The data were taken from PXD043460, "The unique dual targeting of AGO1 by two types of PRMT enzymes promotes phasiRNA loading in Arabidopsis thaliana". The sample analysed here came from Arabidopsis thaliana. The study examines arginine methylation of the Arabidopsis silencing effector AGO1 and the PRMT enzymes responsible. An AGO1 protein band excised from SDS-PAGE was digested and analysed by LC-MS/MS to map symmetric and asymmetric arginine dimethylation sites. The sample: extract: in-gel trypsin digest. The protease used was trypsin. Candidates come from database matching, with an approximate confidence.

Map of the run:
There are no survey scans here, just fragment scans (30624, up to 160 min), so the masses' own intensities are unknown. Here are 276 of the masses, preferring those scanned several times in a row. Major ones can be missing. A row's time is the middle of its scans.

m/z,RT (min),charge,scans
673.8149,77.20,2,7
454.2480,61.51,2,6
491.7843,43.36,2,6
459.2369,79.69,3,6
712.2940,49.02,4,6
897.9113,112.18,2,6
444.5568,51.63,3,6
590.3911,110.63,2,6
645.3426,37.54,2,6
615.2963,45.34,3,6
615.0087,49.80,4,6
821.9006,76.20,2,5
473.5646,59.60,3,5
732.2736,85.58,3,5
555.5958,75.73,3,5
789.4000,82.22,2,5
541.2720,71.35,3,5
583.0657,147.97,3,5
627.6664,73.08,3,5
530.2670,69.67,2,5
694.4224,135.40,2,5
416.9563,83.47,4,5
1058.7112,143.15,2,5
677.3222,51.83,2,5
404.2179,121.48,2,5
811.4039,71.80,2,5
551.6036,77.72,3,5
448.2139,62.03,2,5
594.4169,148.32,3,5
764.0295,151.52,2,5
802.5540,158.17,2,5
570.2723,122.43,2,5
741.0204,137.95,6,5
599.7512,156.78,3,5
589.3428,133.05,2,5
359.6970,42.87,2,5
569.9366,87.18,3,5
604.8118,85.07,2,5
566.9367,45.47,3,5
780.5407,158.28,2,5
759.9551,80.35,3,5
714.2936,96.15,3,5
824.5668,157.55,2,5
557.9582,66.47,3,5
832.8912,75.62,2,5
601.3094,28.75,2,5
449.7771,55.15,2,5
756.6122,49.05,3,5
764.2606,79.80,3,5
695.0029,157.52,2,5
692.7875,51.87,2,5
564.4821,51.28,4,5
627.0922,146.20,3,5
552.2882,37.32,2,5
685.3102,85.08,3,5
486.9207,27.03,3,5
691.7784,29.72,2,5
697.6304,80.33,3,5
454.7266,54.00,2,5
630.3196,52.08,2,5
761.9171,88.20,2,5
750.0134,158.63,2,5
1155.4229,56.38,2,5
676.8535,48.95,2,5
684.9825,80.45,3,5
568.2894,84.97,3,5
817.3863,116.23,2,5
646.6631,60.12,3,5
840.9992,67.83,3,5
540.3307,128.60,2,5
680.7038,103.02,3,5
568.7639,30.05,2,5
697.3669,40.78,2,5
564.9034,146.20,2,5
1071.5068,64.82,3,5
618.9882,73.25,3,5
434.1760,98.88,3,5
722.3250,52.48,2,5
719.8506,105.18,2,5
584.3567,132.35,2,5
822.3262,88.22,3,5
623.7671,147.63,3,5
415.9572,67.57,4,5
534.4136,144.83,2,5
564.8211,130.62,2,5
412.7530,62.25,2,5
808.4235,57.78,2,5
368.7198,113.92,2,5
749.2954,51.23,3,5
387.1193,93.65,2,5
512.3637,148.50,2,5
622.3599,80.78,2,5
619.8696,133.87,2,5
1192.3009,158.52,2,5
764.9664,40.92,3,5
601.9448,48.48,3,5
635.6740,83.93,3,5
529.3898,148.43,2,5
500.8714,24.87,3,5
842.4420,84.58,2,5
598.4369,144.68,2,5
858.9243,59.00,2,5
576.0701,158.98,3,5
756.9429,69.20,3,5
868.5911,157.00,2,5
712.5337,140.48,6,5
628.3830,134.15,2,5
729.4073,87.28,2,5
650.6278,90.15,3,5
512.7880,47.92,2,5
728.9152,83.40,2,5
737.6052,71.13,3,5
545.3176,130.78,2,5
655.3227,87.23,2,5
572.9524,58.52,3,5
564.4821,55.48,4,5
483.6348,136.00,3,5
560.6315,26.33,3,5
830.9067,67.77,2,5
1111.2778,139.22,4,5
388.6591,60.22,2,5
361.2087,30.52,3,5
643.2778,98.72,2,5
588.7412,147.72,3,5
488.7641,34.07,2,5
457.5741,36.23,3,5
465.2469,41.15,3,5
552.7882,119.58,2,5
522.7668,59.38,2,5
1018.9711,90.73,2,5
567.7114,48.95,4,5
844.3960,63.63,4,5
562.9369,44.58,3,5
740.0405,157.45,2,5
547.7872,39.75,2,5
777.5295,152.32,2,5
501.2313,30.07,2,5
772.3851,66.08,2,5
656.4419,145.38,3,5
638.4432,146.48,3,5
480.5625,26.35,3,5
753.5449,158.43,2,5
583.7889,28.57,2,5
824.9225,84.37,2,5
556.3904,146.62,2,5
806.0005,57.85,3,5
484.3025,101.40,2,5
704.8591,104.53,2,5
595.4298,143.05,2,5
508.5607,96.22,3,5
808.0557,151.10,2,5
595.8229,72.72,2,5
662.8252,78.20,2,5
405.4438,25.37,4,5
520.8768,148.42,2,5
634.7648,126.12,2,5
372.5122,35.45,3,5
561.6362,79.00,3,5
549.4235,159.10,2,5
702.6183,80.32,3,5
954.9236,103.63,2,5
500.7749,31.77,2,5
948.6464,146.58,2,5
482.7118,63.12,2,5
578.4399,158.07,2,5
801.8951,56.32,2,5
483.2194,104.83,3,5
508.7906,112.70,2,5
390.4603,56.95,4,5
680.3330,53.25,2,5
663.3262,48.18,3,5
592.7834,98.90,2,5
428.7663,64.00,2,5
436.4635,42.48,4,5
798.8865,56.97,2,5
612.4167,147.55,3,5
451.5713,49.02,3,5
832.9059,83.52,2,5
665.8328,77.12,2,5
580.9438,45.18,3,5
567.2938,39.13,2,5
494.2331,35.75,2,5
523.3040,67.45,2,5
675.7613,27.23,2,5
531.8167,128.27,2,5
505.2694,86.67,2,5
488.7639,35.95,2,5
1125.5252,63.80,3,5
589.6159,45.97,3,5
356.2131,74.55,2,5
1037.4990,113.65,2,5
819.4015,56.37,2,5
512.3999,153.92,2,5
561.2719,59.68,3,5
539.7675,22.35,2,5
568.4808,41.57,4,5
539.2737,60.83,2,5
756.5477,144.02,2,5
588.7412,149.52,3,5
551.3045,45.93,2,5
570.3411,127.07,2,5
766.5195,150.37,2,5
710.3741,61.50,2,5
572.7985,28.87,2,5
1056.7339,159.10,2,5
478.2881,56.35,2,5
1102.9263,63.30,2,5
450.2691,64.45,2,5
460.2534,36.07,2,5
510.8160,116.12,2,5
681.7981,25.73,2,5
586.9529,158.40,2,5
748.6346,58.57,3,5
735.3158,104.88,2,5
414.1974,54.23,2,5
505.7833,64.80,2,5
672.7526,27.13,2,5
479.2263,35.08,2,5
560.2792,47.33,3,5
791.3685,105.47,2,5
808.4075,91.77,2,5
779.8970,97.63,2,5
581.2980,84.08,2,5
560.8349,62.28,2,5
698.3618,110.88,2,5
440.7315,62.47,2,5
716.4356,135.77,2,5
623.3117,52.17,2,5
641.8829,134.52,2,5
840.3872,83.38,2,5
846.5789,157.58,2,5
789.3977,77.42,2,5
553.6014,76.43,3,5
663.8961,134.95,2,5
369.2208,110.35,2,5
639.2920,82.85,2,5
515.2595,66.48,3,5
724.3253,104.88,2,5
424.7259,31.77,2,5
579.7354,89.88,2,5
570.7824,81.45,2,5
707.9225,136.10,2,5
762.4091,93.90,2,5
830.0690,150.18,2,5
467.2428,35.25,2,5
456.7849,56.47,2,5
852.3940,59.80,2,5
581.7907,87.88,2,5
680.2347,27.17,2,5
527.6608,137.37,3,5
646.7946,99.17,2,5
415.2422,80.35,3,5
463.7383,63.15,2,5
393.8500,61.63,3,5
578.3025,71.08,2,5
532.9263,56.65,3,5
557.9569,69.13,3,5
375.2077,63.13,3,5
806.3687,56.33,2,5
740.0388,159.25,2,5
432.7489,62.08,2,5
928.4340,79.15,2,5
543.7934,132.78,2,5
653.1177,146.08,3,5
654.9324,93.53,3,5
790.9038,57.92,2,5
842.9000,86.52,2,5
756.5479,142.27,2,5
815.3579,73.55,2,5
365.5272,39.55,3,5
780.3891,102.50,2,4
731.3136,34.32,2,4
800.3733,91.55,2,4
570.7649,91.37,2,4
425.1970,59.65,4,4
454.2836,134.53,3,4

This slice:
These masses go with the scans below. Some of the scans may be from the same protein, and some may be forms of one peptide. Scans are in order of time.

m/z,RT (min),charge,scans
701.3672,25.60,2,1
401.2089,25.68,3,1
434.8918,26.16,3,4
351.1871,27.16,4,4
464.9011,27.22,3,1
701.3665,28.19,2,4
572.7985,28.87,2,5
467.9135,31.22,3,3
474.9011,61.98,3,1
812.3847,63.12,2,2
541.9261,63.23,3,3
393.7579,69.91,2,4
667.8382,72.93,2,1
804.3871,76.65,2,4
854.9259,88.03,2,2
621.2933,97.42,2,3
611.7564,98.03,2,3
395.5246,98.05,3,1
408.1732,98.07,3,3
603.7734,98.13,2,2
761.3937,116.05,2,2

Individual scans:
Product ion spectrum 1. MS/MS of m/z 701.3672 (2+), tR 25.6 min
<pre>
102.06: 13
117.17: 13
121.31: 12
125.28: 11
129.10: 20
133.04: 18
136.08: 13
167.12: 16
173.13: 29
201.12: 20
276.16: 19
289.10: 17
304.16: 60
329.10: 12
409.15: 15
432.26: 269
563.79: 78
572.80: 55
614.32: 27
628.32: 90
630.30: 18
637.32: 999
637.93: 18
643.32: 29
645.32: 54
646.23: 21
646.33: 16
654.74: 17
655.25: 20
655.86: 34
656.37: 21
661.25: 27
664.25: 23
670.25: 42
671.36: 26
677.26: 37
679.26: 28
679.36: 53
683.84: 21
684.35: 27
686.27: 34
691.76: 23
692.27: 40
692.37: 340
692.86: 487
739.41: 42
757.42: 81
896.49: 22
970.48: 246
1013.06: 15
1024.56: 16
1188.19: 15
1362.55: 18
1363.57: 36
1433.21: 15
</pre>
Ions assigned:
276.16: y2
432.26: y3
757.42: y6
201.12: b2
645.32: b5
970.48: b8
563.79: b9++
628.32: b10++
129.10: y1-H2O
739.41: y6-H2O
1024.56: y8-NH3
643.32: y10-NH3++
173.13: a2
692.37: precursor-H2O++
692.86: precursor-NH3++
289.10: int C(+57.02)Q
102.06: immonium E
133.04: immonium C(cam)
Top candidate: VTC(+57.02)QRPIDREK (almost certain, 99%)

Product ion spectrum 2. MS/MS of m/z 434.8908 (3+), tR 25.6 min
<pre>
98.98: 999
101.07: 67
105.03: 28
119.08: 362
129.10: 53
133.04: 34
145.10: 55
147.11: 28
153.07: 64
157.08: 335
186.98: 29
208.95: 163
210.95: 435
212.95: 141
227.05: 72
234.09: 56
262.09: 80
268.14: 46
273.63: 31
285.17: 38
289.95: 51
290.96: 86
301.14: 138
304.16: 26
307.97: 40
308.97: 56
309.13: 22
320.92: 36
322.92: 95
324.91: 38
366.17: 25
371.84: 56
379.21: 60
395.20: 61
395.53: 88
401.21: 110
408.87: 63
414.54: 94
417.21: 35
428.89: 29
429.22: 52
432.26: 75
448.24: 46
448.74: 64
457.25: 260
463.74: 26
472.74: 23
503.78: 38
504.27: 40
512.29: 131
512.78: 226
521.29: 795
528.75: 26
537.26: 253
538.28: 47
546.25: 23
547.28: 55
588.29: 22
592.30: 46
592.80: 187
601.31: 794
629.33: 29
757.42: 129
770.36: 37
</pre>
Compared with scan 1, this peptide measures about 99.07 Da lighter. Recurring here: that scan's y3 and y6. Shifted by that mass: scan 1's b5 to 546.25 (b4 here).
Ions assigned:
147.11: y1
432.26: y3
547.28: y4
757.42: y6
379.21: y6++
521.29: y8++
601.31: y9++
401.21: y9+++
262.09: b2
546.25: b4
273.63: b4++
129.10: y1-H2O
512.29: y8-H2O++
512.78: y8-NH3++
592.30: y9-H2O++
592.80: y9-NH3++
234.09: a2
428.89: precursor-H2O+++
429.22: precursor-NH3+++
101.07: immonium Q
133.04: immonium C(cam)
Top candidate: TC(+57.02)QRPIDREK (almost certain, 99%)

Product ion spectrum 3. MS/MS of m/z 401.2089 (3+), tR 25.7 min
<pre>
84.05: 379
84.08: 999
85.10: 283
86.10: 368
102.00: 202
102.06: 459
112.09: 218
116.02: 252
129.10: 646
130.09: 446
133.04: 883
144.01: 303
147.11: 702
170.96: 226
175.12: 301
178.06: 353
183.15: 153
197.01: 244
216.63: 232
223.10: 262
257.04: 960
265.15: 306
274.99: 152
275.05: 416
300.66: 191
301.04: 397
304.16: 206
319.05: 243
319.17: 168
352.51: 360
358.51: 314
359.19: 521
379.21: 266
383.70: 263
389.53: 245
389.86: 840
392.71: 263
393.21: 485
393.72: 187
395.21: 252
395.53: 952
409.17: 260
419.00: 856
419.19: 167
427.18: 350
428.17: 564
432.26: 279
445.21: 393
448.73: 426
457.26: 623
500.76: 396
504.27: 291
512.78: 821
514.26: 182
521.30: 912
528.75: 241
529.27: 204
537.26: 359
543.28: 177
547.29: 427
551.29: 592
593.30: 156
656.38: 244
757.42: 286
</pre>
Relative to scan 2, this peptide measures about 101.05 Da lighter. Recurring here: that scan's y1, y3, y4, y6, y6++ and y8++. Shifted by that mass, divided by the ion's charge: scan 2's b4++ to 223.10 (b3++ here).
Ions assigned:
147.11: y1
432.26: y3
216.63: y3++
547.29: y4
757.42: y6
379.21: y6++
457.26: y7++
521.30: y8++
223.10: b3++
129.10: y1-H2O
130.09: y1-NH3
529.27: y4-H2O
512.78: y8-NH3++
427.18: b3-H2O
428.17: b3-NH3
319.17: b5-H2O++
133.04: a1
395.21: precursor-H2O+++
395.53: precursor-NH3+++
84.05: immonium E-H2O
84.08: immonium K-NH3
86.10: immonium L/I
102.06: immonium E
112.09: immonium R-NH3
Top candidate: C(+57.02)QRPIDREK (almost certain, 99%)

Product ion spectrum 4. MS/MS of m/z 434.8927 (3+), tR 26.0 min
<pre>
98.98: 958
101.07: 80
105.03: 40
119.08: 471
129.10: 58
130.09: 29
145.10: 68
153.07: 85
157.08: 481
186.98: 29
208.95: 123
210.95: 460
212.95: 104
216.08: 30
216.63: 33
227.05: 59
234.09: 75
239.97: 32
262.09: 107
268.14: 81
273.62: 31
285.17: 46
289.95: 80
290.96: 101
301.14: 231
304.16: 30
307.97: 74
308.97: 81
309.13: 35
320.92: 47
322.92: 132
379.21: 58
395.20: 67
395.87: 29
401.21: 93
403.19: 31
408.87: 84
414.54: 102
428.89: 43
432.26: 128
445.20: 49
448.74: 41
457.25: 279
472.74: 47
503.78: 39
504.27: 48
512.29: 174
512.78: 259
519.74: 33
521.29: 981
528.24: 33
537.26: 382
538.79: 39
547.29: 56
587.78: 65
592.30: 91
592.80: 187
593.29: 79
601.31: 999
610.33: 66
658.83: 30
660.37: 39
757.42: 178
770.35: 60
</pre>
The same precursor as scan 2 and at about the same time. Shared peaks include that scan's b4++, y3, y4, y6, y6++, y8++, y9++ and y9+++.
Ions assigned:
432.26: y3
216.63: y3++
547.29: y4
660.37: y5
757.42: y6
379.21: y6++
521.29: y8++
601.31: y9++
401.21: y9+++
262.09: b2
273.62: b4++
129.10: y1-H2O
130.09: y1-NH3
512.29: y8-H2O++
512.78: y8-NH3++
592.30: y9-H2O++
592.80: y9-NH3++
528.24: b4-H2O
234.09: a2
428.89: precursor-H2O+++
445.20: int C(+57.02)QR
101.07: immonium Q
Top candidate: TC(+57.02)QRPIDREK (almost certain, 98%)

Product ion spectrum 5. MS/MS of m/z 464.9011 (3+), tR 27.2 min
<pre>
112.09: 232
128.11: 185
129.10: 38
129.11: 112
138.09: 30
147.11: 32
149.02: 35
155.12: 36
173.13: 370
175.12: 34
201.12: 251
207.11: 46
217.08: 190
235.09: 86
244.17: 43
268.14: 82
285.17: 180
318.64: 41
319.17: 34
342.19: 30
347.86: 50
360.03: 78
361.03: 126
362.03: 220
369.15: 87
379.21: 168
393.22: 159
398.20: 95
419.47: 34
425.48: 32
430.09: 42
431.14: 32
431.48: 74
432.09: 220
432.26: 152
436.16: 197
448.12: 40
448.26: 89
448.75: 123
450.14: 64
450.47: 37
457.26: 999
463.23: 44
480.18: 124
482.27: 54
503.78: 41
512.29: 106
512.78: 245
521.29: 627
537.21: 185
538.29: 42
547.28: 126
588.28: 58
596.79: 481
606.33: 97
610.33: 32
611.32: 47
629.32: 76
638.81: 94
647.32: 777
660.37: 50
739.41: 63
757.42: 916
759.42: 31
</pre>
Against scan 1, the neutral mass is about 9.04 Da lighter. The peaks in common include that scan's b2, y3 and y6.
Ions assigned:
147.11: y1
432.26: y3
547.28: y4
660.37: y5
757.42: y6
379.21: y6++
457.26: y7++
521.29: y8++
347.86: y8+++
596.79: y9++
398.20: y9+++
647.32: y10++
201.12: b2
480.18: b4
318.64: b5++
129.10: y1-H2O
739.41: y6-H2O
448.26: y7-H2O++
448.75: y7-NH3++
512.29: y8-H2O++
512.78: y8-NH3++
588.28: y9-NH3++
638.81: y10-NH3++
173.13: a2
285.17: int QR
436.16: int C(+47.98)QR
482.27: int RPID
537.21: int TC(+47.98)QR
611.32: int PIDRE
112.09: immonium R-NH3
129.11: immonium R
Top candidate: VTC(+47.98)QRPIDREK (highly likely, 90%)

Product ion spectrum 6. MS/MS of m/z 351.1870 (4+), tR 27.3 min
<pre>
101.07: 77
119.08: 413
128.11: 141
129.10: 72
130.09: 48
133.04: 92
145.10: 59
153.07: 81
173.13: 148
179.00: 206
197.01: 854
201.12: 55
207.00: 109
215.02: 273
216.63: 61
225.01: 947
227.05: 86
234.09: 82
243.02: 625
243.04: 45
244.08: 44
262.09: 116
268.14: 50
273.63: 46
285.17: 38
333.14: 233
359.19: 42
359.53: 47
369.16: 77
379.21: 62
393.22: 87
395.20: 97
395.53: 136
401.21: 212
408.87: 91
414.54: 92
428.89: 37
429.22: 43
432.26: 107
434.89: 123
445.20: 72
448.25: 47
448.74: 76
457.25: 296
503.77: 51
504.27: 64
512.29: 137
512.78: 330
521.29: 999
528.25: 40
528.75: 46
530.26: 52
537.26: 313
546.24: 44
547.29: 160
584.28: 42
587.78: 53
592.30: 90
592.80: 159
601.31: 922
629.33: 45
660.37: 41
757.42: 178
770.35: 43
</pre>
The same neutral mass as scan 1, in a different charge state, but 2 min later. Shared peaks include that scan's b2, y3 and y6.
Ions assigned:
432.26: y3
216.63: y3++
547.29: y4
660.37: y5
757.42: y6
379.21: y6++
521.29: y8++
601.31: y9++
401.21: y9+++
434.89: y10+++
201.12: b2
129.10: y1-H2O
130.09: y1-NH3
530.26: y4-NH3
512.29: y8-H2O++
512.78: y8-NH3++
592.30: y9-H2O++
592.80: y9-NH3++
173.13: a2
445.20: int C(+57.02)QR
546.24: int TC(+57.02)QR
101.07: immonium Q
133.04: immonium C(cam)
Top candidate: VTC(+57.02)QRPIDREK (almost certain, 99%)

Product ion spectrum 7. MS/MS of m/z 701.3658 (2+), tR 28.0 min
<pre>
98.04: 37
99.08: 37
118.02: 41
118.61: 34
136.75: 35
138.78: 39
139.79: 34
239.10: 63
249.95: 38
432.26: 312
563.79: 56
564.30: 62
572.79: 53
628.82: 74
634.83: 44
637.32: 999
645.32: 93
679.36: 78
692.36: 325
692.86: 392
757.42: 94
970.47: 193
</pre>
The same precursor as scan 1, but 2 min later. The peaks in common include scan 1's b5, b8, b9++, y3 and y6.
Ions assigned:
432.26: y3
757.42: y6
645.32: b5
970.47: b8
563.79: b9++
692.36: precursor-H2O++
692.86: precursor-NH3++
Top candidate: VTC(+57.02)QRPIDREK (highly likely, 90%)

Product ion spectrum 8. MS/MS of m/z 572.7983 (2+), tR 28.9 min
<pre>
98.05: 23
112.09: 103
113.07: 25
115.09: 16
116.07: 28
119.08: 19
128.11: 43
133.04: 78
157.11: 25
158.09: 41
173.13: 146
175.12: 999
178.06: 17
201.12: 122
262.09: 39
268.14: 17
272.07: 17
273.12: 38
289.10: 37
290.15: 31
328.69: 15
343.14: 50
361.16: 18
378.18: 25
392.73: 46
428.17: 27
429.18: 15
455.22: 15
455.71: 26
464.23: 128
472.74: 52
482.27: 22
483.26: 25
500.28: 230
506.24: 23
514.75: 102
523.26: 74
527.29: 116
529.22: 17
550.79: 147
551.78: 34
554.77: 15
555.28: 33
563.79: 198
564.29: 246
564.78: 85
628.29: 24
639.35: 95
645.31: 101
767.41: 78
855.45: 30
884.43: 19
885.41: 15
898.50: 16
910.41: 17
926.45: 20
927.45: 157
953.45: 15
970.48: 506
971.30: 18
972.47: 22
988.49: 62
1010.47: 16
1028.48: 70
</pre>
Relative to scan 7, this peptide measures about 257.13 Da lighter. The peaks in common include that scan's b5 and b8. Shifted by that mass: that scan's y3 to 175.12 (y1 here), y6 to 500.28 (y4 here).
Ions assigned:
175.12: y1
290.15: y2
500.28: y4
328.69: y5++
392.73: y6++
472.74: y7++
523.26: y8++
201.12: b2
361.16: b3
645.31: b5
855.45: b7
970.48: b8
157.11: y1-H2O
158.09: y1-NH3
273.12: y2-NH3
482.27: y4-H2O
483.26: y4-NH3
639.35: y5-NH3
767.41: y6-NH3
927.45: y7-NH3
464.23: y7-NH3++
1028.48: y8-NH3
514.75: y8-NH3++
343.14: b3-H2O
628.29: b5-NH3
953.45: b8-NH3
173.13: a2
563.79: precursor-H2O++
564.29: precursor-NH3++
262.09: int TC(+57.02)
289.10: int C(+57.02)Q
112.09: immonium R-NH3
133.04: immonium C(cam)
Top candidate: VTC(+57.02)QRPIDR (almost certain, 99%)

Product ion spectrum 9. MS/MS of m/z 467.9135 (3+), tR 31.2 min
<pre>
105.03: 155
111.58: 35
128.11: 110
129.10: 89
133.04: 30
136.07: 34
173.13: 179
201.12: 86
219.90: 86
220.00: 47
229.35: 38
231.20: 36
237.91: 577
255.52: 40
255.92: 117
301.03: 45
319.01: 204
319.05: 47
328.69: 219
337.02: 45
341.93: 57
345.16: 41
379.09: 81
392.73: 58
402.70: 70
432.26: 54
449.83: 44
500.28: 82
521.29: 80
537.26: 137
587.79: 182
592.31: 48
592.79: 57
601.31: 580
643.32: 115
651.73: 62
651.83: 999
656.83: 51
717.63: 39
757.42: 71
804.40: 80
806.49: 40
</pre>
Same neutral mass as scan 6, in a different charge state, but 4 min later. Recurring here: that scan's b2, y3, y6, y8++ and y9++.
Ions assigned:
432.26: y3
757.42: y6
521.29: y8++
601.31: y9++
651.83: y10++
201.12: b2
129.10: y1-H2O
592.31: y9-H2O++
592.79: y9-NH3++
643.32: y10-NH3++
173.13: a2
133.04: immonium C(cam)
Top candidate: VTC(+57.02)QRPIDREK (almost certain, 99%)

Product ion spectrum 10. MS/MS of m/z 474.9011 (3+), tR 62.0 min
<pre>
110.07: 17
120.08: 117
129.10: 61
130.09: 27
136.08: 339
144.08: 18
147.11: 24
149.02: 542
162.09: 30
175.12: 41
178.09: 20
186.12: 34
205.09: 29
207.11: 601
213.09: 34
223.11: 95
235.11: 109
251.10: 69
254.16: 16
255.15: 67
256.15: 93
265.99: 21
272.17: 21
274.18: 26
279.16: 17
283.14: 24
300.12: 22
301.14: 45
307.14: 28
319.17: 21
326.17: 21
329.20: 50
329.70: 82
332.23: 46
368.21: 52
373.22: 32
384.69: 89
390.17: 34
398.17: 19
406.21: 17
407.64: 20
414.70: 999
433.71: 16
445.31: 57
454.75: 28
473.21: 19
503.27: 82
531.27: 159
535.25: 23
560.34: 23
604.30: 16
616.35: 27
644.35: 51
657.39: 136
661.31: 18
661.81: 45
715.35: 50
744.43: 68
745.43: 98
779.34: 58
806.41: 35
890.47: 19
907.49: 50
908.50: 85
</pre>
Ions assigned:
147.11: y1
307.14: y2
406.21: y3
535.25: y4
779.34: y6
390.17: y6++
254.16: b2
368.21: b3
531.27: b4
644.35: b5
129.10: y1-H2O
130.09: y1-NH3
715.35: y6-CH4SO
503.27: a4
616.35: a5
136.08: immonium Y
Top candidate: RPNYLPM(+15.99)EVC(+57.02)K (highly likely, 90%)

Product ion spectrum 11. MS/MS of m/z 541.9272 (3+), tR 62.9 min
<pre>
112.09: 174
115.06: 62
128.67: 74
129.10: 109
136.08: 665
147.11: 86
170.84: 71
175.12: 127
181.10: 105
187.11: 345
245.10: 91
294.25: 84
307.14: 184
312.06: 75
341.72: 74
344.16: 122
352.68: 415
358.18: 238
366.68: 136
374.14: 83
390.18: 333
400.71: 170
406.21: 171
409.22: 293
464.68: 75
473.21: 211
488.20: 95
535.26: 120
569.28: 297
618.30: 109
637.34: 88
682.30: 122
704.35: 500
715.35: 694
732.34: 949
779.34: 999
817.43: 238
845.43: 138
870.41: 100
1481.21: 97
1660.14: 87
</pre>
Against scan 10, the neutral mass is about 201.08 Da heavier. Shared peaks include that scan's y1, y2, y3, y4, y6 and y6++. Shifted by that mass: scan 10's b3 to 569.28 (b5 here), b4 to 732.34 (b6 here), b5 to 845.43 (b7 here).
Ions assigned:
147.11: y1
307.14: y2
406.21: y3
535.26: y4
682.30: y5
779.34: y6
390.18: y6++
569.28: b5
732.34: b6
366.68: b6++
845.43: b7
129.10: y1-H2O
715.35: y6-CH4SO
358.18: y6-CH4SO++
704.35: a6
817.43: a7
245.10: int PM(+15.99)
374.14: int PM(+15.99)E
473.21: int PM(+15.99)EV
112.09: immonium R-NH3
136.08: immonium Y
Top candidate: SNRPNYLPM(+15.99)EVC(+57.02)K (highly likely, 95%)

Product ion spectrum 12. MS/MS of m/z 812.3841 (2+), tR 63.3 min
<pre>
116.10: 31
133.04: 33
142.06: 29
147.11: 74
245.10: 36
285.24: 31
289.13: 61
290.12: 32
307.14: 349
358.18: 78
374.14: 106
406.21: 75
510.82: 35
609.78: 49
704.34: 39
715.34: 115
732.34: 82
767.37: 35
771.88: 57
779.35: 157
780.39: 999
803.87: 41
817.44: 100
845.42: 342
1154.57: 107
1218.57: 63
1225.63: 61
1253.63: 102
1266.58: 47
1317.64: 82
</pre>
The same neutral mass as scan 11, at another charge and at about the same time. Recurring here: scan 11's b6, b7, y1, y2, y3 and y6.
Ions assigned:
147.11: y1
307.14: y2
406.21: y3
779.35: y6
1266.58: y10
358.18: b3
732.34: b6
845.42: b7
1218.57: b10
609.78: b10++
289.13: y2-H2O
290.12: y2-NH3
715.34: y6-CH4SO
1253.63: b11-CH4SO
704.34: a6
817.44: a7
780.39: precursor-CH4SO++
803.87: precursor-NH3++
245.10: int PM(+15.99)
374.14: int PM(+15.99)E
133.04: immonium C(cam)
Top candidate: SNRPNYLPM(+15.99)EVC(+57.02)K (more likely than not, 80%) / SNRPNYLP(+15.99)MEVC(+57.02)K (less likely, 20%)
Same sequence; the site is what is uncertain.

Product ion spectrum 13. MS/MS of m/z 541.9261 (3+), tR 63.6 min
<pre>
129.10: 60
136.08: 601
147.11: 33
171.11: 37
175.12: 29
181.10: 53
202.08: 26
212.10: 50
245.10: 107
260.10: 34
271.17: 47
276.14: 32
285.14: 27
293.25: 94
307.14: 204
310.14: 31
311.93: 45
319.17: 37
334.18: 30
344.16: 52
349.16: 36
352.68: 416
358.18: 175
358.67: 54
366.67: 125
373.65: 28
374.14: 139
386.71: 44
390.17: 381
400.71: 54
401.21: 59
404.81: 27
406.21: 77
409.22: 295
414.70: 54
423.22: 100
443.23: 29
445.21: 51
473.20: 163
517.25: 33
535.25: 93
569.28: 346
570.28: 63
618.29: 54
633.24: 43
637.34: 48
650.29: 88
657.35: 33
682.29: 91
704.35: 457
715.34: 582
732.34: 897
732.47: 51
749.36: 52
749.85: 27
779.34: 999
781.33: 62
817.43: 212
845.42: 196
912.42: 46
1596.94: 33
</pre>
Same precursor as scan 11. Recurring here: scan 11's b7, y1, y2, y3, y4, y5, y6 and y6++.
Ions assigned:
147.11: y1
307.14: y2
406.21: y3
535.25: y4
682.29: y5
779.34: y6
390.17: y6++
202.08: b2
358.18: b3
569.28: b5
285.14: b5++
732.34: b6
366.67: b6++
845.42: b7
423.22: b7++
129.10: y1-H2O
517.25: y4-H2O
618.29: y5-CH4SO
715.34: y6-CH4SO
276.14: b5-H2O++
414.70: b7-NH3++
704.35: a6
817.43: a7
212.10: int PN
245.10: int PM(+15.99)
260.10: int VC(+57.02)
374.14: int PM(+15.99)E
473.20: int PM(+15.99)EV
633.24: int PM(+15.99)EVC(+57.02)
136.08: immonium Y
Top candidate: SNRPNYLPM(+15.99)EVC(+57.02)K (almost certain, 99%)

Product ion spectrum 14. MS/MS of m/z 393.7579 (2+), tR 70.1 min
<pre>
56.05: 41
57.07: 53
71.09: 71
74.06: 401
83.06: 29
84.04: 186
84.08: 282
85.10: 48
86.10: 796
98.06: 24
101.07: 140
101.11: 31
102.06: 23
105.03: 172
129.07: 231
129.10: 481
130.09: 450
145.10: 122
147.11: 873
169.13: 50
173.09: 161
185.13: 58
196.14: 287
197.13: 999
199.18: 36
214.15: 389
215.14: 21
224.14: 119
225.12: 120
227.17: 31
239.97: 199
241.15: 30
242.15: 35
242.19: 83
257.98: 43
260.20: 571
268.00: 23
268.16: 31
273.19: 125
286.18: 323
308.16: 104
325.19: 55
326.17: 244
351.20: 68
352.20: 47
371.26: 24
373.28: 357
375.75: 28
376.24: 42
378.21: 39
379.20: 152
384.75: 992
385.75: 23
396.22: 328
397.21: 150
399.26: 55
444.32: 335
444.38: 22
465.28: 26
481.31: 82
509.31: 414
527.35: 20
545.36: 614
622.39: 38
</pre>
Ions assigned:
147.11: y1
260.20: y2
373.28: y3
444.32: y4
545.36: y5
273.19: y5++
242.15: b2
129.10: y1-H2O
130.09: y1-NH3
242.19: y2-H2O
527.35: y5-H2O
224.14: b2-H2O
225.12: b2-NH3
325.19: b3-H2O
326.17: b3-NH3
396.22: b4-H2O
397.21: b4-NH3
509.31: b5-H2O
622.39: b6-H2O
101.07: a1
214.15: a2
384.75: precursor-H2O++
145.10: int TA-CO
173.09: int TA
185.13: int AL
197.13: int IT-H2O
199.18: int LL-CO
215.14: int IT
227.17: int LL
268.16: int ITA-H2O
286.18: int ITA
399.26: int ITAL
74.06: immonium T
84.04: immonium Q-NH3
84.08: immonium K-NH3
86.10: immonium L/I
101.11: immonium K
Top candidate: QITALLK (highly likely, 90%)

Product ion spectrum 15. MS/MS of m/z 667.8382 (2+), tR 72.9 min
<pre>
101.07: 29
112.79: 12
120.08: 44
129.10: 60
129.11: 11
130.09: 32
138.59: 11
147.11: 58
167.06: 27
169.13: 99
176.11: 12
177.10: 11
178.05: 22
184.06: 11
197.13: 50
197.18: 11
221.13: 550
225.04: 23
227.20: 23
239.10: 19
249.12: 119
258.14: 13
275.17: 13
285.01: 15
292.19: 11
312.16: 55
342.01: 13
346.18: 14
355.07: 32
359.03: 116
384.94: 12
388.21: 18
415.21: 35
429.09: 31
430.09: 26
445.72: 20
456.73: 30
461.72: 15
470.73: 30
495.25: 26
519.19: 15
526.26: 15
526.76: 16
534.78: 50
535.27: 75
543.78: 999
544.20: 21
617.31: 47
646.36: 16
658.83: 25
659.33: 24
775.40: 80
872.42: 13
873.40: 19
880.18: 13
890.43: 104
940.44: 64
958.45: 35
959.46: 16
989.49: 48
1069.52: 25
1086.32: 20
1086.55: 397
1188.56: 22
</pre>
Ions assigned:
147.11: y1
275.17: y2
646.36: y5
775.40: y6
388.21: y6++
890.43: y7
445.72: y7++
989.49: y8
495.25: y8++
1086.55: y9
543.78: y9++
617.31: y10++
249.12: b2
346.18: b3
959.46: b8
1188.56: b10
129.10: y1-H2O
130.09: y1-NH3
258.14: y2-NH3
872.42: y7-H2O
873.40: y7-NH3
1069.52: y9-NH3
534.78: y9-H2O++
535.27: y9-NH3++
221.13: a2
658.83: precursor-H2O++
659.33: precursor-NH3++
169.13: int PV-CO
197.13: int PV
312.16: int PVD
101.07: immonium Q
120.08: immonium F
Top candidate: TFPVDERNTQK (almost certain, 99%)

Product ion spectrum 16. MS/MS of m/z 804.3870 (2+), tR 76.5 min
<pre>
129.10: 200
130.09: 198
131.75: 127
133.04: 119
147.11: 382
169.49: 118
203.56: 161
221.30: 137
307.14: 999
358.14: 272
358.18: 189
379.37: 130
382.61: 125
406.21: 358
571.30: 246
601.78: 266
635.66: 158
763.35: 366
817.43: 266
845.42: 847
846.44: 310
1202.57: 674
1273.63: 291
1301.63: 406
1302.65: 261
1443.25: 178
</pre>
Relative to scan 13, the neutral mass is about 16.00 Da lighter. Shared peaks include that scan's b3, b7, y1, y2 and y3. Moved by the same mass: that scan's y6 to 763.35.
Ions assigned:
147.11: y1
307.14: y2
406.21: y3
763.35: y6
358.18: b3
845.42: b7
1202.57: b10
601.78: b10++
1301.63: b11
129.10: y1-H2O
130.09: y1-NH3
817.43: a7
1273.63: a11
358.14: int PME
133.04: immonium C(cam)
Top candidate: SNRPNYLPMEVC(+57.02)K (highly likely, 90%)

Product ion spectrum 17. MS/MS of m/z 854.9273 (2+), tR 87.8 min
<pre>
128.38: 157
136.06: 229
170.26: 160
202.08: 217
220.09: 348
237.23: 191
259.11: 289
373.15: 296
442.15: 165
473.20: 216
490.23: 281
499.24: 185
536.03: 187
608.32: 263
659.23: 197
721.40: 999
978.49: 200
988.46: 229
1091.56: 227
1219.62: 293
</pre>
Ions assigned:
220.09: y2
490.23: y5
988.46: y9
608.32: b5
721.40: b6
978.49: b8
1091.56: b9
1219.62: b10
202.08: y2-H2O
373.15: y4-H2O
473.20: y5-NH3
259.11: int GNS
499.24: int QLPC(+57.02)
Top candidate: IQHTQLPC(+57.02)LQVGNSN (highly likely, 90%)

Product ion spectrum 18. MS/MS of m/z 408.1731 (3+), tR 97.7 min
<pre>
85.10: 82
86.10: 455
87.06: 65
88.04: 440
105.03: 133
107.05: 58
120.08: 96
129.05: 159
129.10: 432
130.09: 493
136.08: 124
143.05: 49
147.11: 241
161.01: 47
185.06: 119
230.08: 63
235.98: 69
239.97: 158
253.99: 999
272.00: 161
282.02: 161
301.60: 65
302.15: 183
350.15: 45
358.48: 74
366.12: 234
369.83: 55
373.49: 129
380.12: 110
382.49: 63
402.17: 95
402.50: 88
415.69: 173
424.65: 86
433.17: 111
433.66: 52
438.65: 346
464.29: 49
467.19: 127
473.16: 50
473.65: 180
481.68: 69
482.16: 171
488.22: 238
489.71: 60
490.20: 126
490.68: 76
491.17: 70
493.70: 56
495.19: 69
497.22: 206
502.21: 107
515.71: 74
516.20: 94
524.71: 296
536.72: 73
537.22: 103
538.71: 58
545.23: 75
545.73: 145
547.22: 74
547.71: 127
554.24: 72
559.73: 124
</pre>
Ions assigned:
147.11: y1
464.29: y4
415.69: y7++
497.22: y8++
554.24: y9++
369.83: y9+++
230.08: b2
129.10: y1-H2O
130.09: y1-NH3
488.22: y8-H2O++
545.23: y9-H2O++
545.73: y9-NH3++
88.04: a1
402.17: precursor-H2O+++
402.50: precursor-NH3+++
86.10: immonium L/I
87.06: immonium N
120.08: immonium F
136.08: immonium Y
Top candidate: DNYAQEFGIK and a calcium ion in place of two protons (+37.947 Da), position not fixed by the fragments (highly likely, 90%)

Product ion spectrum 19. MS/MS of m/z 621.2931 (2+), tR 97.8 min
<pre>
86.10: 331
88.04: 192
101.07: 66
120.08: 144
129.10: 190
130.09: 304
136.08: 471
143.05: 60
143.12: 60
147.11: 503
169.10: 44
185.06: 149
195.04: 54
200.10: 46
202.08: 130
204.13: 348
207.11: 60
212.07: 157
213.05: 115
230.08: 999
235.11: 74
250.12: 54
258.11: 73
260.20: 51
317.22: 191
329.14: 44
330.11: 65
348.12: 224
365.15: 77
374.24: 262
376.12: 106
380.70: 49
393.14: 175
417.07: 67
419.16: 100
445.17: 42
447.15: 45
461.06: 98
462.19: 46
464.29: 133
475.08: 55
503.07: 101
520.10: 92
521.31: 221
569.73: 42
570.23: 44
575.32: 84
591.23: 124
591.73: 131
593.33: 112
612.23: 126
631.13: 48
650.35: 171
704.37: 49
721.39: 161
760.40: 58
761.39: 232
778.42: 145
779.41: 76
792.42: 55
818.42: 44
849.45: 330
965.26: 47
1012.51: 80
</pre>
Compared with scan 18, the neutral mass is about 19.07 Da heavier. Recurring here: that scan's b2, y1 and y4.
Ions assigned:
147.11: y1
260.20: y2
317.22: y3
464.29: y4
650.35: y5
778.42: y6
849.45: y7
1012.51: y8
230.08: b2
393.14: b3
129.10: y1-H2O
130.09: y1-NH3
760.40: y6-H2O
761.39: y6-NH3
380.70: y6-H2O++
212.07: b2-H2O
213.05: b2-NH3
376.12: b3-NH3
447.15: b4-NH3
88.04: a1
202.08: a2
365.15: a3
200.10: int AQ
207.11: int YA-CO
235.11: int YA
86.10: immonium L/I
101.07: immonium Q
120.08: immonium F
136.08: immonium Y
Top candidate: DNYAQE(+57.02)FGIK (more likely than not, 70%) / none of these (less likely, 30%)

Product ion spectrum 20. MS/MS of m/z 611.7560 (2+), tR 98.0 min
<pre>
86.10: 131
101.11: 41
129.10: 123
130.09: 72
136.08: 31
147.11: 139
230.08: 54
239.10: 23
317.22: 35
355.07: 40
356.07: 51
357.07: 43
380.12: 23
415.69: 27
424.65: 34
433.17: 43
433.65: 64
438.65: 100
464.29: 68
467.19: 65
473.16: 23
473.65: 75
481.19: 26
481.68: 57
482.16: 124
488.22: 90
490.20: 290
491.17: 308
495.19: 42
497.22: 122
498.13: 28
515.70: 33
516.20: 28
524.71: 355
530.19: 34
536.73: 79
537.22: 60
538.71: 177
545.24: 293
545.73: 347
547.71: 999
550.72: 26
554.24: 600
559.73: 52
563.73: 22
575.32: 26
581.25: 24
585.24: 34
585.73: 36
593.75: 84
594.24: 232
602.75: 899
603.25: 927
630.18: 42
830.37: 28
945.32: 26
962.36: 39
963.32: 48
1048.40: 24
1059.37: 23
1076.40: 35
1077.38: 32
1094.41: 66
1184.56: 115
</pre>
The same neutral mass as scan 18, at another charge and at about the same time. Recurring here: that scan's b2, y1, y4, y7++, y8++ and y9++.
Ions assigned:
147.11: y1
317.22: y3
464.29: y4
830.37: y7
415.69: y7++
497.22: y8++
554.24: y9++
230.08: b2
963.32: b8
1076.40: b9
129.10: y1-H2O
130.09: y1-NH3
488.22: y8-H2O++
545.24: y9-H2O++
545.73: y9-NH3++
1059.37: b9-NH3
1048.40: a9
602.75: precursor-H2O++
603.25: precursor-NH3++
86.10: immonium L/I
101.11: immonium K
136.08: immonium Y
Top candidate: DNYAQEFGIK with a calcium ion in place of two protons (+37.947 Da) (unlocalised) (highly likely, 90%)

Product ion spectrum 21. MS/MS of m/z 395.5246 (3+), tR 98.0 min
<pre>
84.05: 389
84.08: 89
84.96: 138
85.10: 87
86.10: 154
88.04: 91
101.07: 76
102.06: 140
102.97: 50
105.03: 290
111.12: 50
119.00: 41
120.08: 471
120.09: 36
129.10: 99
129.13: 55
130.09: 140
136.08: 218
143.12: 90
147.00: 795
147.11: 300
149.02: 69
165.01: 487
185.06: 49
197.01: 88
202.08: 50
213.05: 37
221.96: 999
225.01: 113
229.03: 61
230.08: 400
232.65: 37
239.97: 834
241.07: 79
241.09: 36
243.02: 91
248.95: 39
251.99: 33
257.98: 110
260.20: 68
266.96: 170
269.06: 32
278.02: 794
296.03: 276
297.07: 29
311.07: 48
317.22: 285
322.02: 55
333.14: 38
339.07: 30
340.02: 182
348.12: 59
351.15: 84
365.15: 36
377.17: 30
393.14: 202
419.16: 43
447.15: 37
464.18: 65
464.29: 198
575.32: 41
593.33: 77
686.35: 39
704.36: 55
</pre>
Against scan 20, the neutral mass is about 37.95 Da lighter. The peaks in common include scan 20's b2, y1, y3 and y4.
Ions assigned:
147.11: y1
260.20: y2
317.22: y3
464.29: y4
232.65: y4++
593.33: y5
230.08: b2
393.14: b3
464.18: b4
129.10: y1-H2O
130.09: y1-NH3
575.32: y5-H2O
704.36: y6-NH3
213.05: b2-NH3
447.15: b4-NH3
88.04: a1
202.08: a2
365.15: a3
84.05: immonium E-H2O
84.08: immonium K-NH3
86.10: immonium L/I
101.07: immonium Q
102.06: immonium E
120.08: immonium F
136.08: immonium Y
Top candidate: DNYAQEFGIK (almost certain, 99%)

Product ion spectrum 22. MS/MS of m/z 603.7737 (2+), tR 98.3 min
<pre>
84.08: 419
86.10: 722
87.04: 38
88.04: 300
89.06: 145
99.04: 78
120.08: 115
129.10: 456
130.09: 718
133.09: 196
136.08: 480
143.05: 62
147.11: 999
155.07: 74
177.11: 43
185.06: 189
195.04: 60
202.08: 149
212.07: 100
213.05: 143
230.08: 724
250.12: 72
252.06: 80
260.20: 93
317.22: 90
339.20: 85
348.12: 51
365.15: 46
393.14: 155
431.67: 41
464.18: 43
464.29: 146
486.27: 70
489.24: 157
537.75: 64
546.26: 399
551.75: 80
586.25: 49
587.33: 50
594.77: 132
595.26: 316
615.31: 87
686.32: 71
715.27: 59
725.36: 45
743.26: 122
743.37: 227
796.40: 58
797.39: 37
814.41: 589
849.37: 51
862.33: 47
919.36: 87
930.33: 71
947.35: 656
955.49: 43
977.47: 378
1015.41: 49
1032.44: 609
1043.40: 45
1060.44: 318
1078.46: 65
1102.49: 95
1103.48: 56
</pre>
Compared with scan 21, the neutral mass is about 21.98 Da heavier. The peaks in common include scan 21's b2, b3, b4, y1, y2, y3 and y4. Shifted by that mass: that scan's y5 to 615.31.
Ions assigned:
147.11: y1
260.20: y2
317.22: y3
464.29: y4
615.31: y5
743.37: y6
814.41: y7
977.47: y8
489.24: y8++
546.26: y9++
230.08: b2
393.14: b3
464.18: b4
743.26: b6
947.35: b8
1060.44: b9
129.10: y1-H2O
130.09: y1-NH3
725.36: y6-H2O
796.40: y7-H2O
797.39: y7-NH3
537.75: y9-NH3++
212.07: b2-H2O
213.05: b2-NH3
930.33: b8-NH3
88.04: a1
202.08: a2
365.15: a3
715.27: a6
919.36: a8
1032.44: a9
594.77: precursor-H2O++
595.26: precursor-NH3++
84.08: immonium K-NH3
86.10: immonium L/I
120.08: immonium F
136.08: immonium Y
Top candidate: DNYAQEFGIK and a sodium ion in place of a proton (+21.982 Da), position not fixed by the fragments (highly likely, 90%)

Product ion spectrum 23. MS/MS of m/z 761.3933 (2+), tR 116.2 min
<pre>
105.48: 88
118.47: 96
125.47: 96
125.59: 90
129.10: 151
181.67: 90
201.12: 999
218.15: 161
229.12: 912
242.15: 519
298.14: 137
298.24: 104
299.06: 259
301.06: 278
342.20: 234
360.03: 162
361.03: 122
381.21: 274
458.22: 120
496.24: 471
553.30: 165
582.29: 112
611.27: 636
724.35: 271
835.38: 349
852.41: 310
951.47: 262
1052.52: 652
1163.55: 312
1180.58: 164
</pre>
Ions assigned:
218.15: y2
381.21: y3
496.24: y4
611.27: y5
724.35: y6
852.41: y7
951.47: y8
1052.52: y9
1180.58: y10
229.12: b2
342.20: b3
129.10: y1-H2O
835.38: y7-NH3
1163.55: y10-NH3
553.30: b5-H2O
201.12: a2
242.15: int LQ
Top candidate: DILQTVQLN(+0.98)DYAK (almost certain, 99%)

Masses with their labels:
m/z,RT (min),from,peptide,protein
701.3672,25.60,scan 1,VTC(+57.02)QRPIDREK,AGO1
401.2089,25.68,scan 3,C(+57.02)QRPIDREK,AGO1
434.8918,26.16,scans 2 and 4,TC(+57.02)QRPIDREK,AGO1
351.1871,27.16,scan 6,VTC(+57.02)QRPIDREK,AGO1
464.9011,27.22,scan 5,VTC(+47.98)QRPIDREK,AGO1
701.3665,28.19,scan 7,VTC(+57.02)QRPIDREK,AGO1
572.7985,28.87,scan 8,VTC(+57.02)QRPIDR,AGO1
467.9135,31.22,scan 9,VTC(+57.02)QRPIDREK,AGO1
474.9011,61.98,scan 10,RPNYLPM(+15.99)EVC(+57.02)K,AGO1
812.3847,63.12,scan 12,SNRPNYLPM(+15.99)EVC(+57.02)K (site uncertain),AGO1
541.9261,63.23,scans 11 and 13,SNRPNYLPM(+15.99)EVC(+57.02)K,AGO1
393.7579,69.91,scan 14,QITALLK,AGO1 (or a close relative)
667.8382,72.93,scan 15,TFPVDERNTQK,AGO1
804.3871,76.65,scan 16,SNRPNYLPMEVC(+57.02)K,AGO1
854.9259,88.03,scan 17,IQHTQLPC(+57.02)LQVGNSN,AGO1
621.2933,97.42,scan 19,DNYAQE(+57.02)FGIK (uncertain),"AGO1, if the peptide is right"
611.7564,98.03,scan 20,"DNYAQEFGIK, carrying a calcium ion in place of two protons (+37.947 Da) at an undetermined site",AGO1
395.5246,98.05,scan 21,DNYAQEFGIK,AGO1
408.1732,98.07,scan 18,DNYAQEFGIK with a calcium ion in place of two protons (+37.947 Da); the site is not settled,AGO1
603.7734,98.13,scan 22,"DNYAQEFGIK and a sodium ion in place of a proton (+21.982 Da), position not fixed by the fragments",AGO1
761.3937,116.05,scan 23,DILQTVQLN(+0.98)DYAK,AGO1

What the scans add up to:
- Scans 1, 2, 3, 4, 5, 6, 7, 8, 9, 10, 11, 12, 13, 14, 15, 16, 17, 18, 20, 21, 22 and 23: 11 peptides of Protein argonaute 1 (AGO1, O04379). These scans cover residues 449-459, 473-498 and 513-553 of its 1048 residues. 1 of the peptides could also come from a close relative. Scan 19 may belong here too.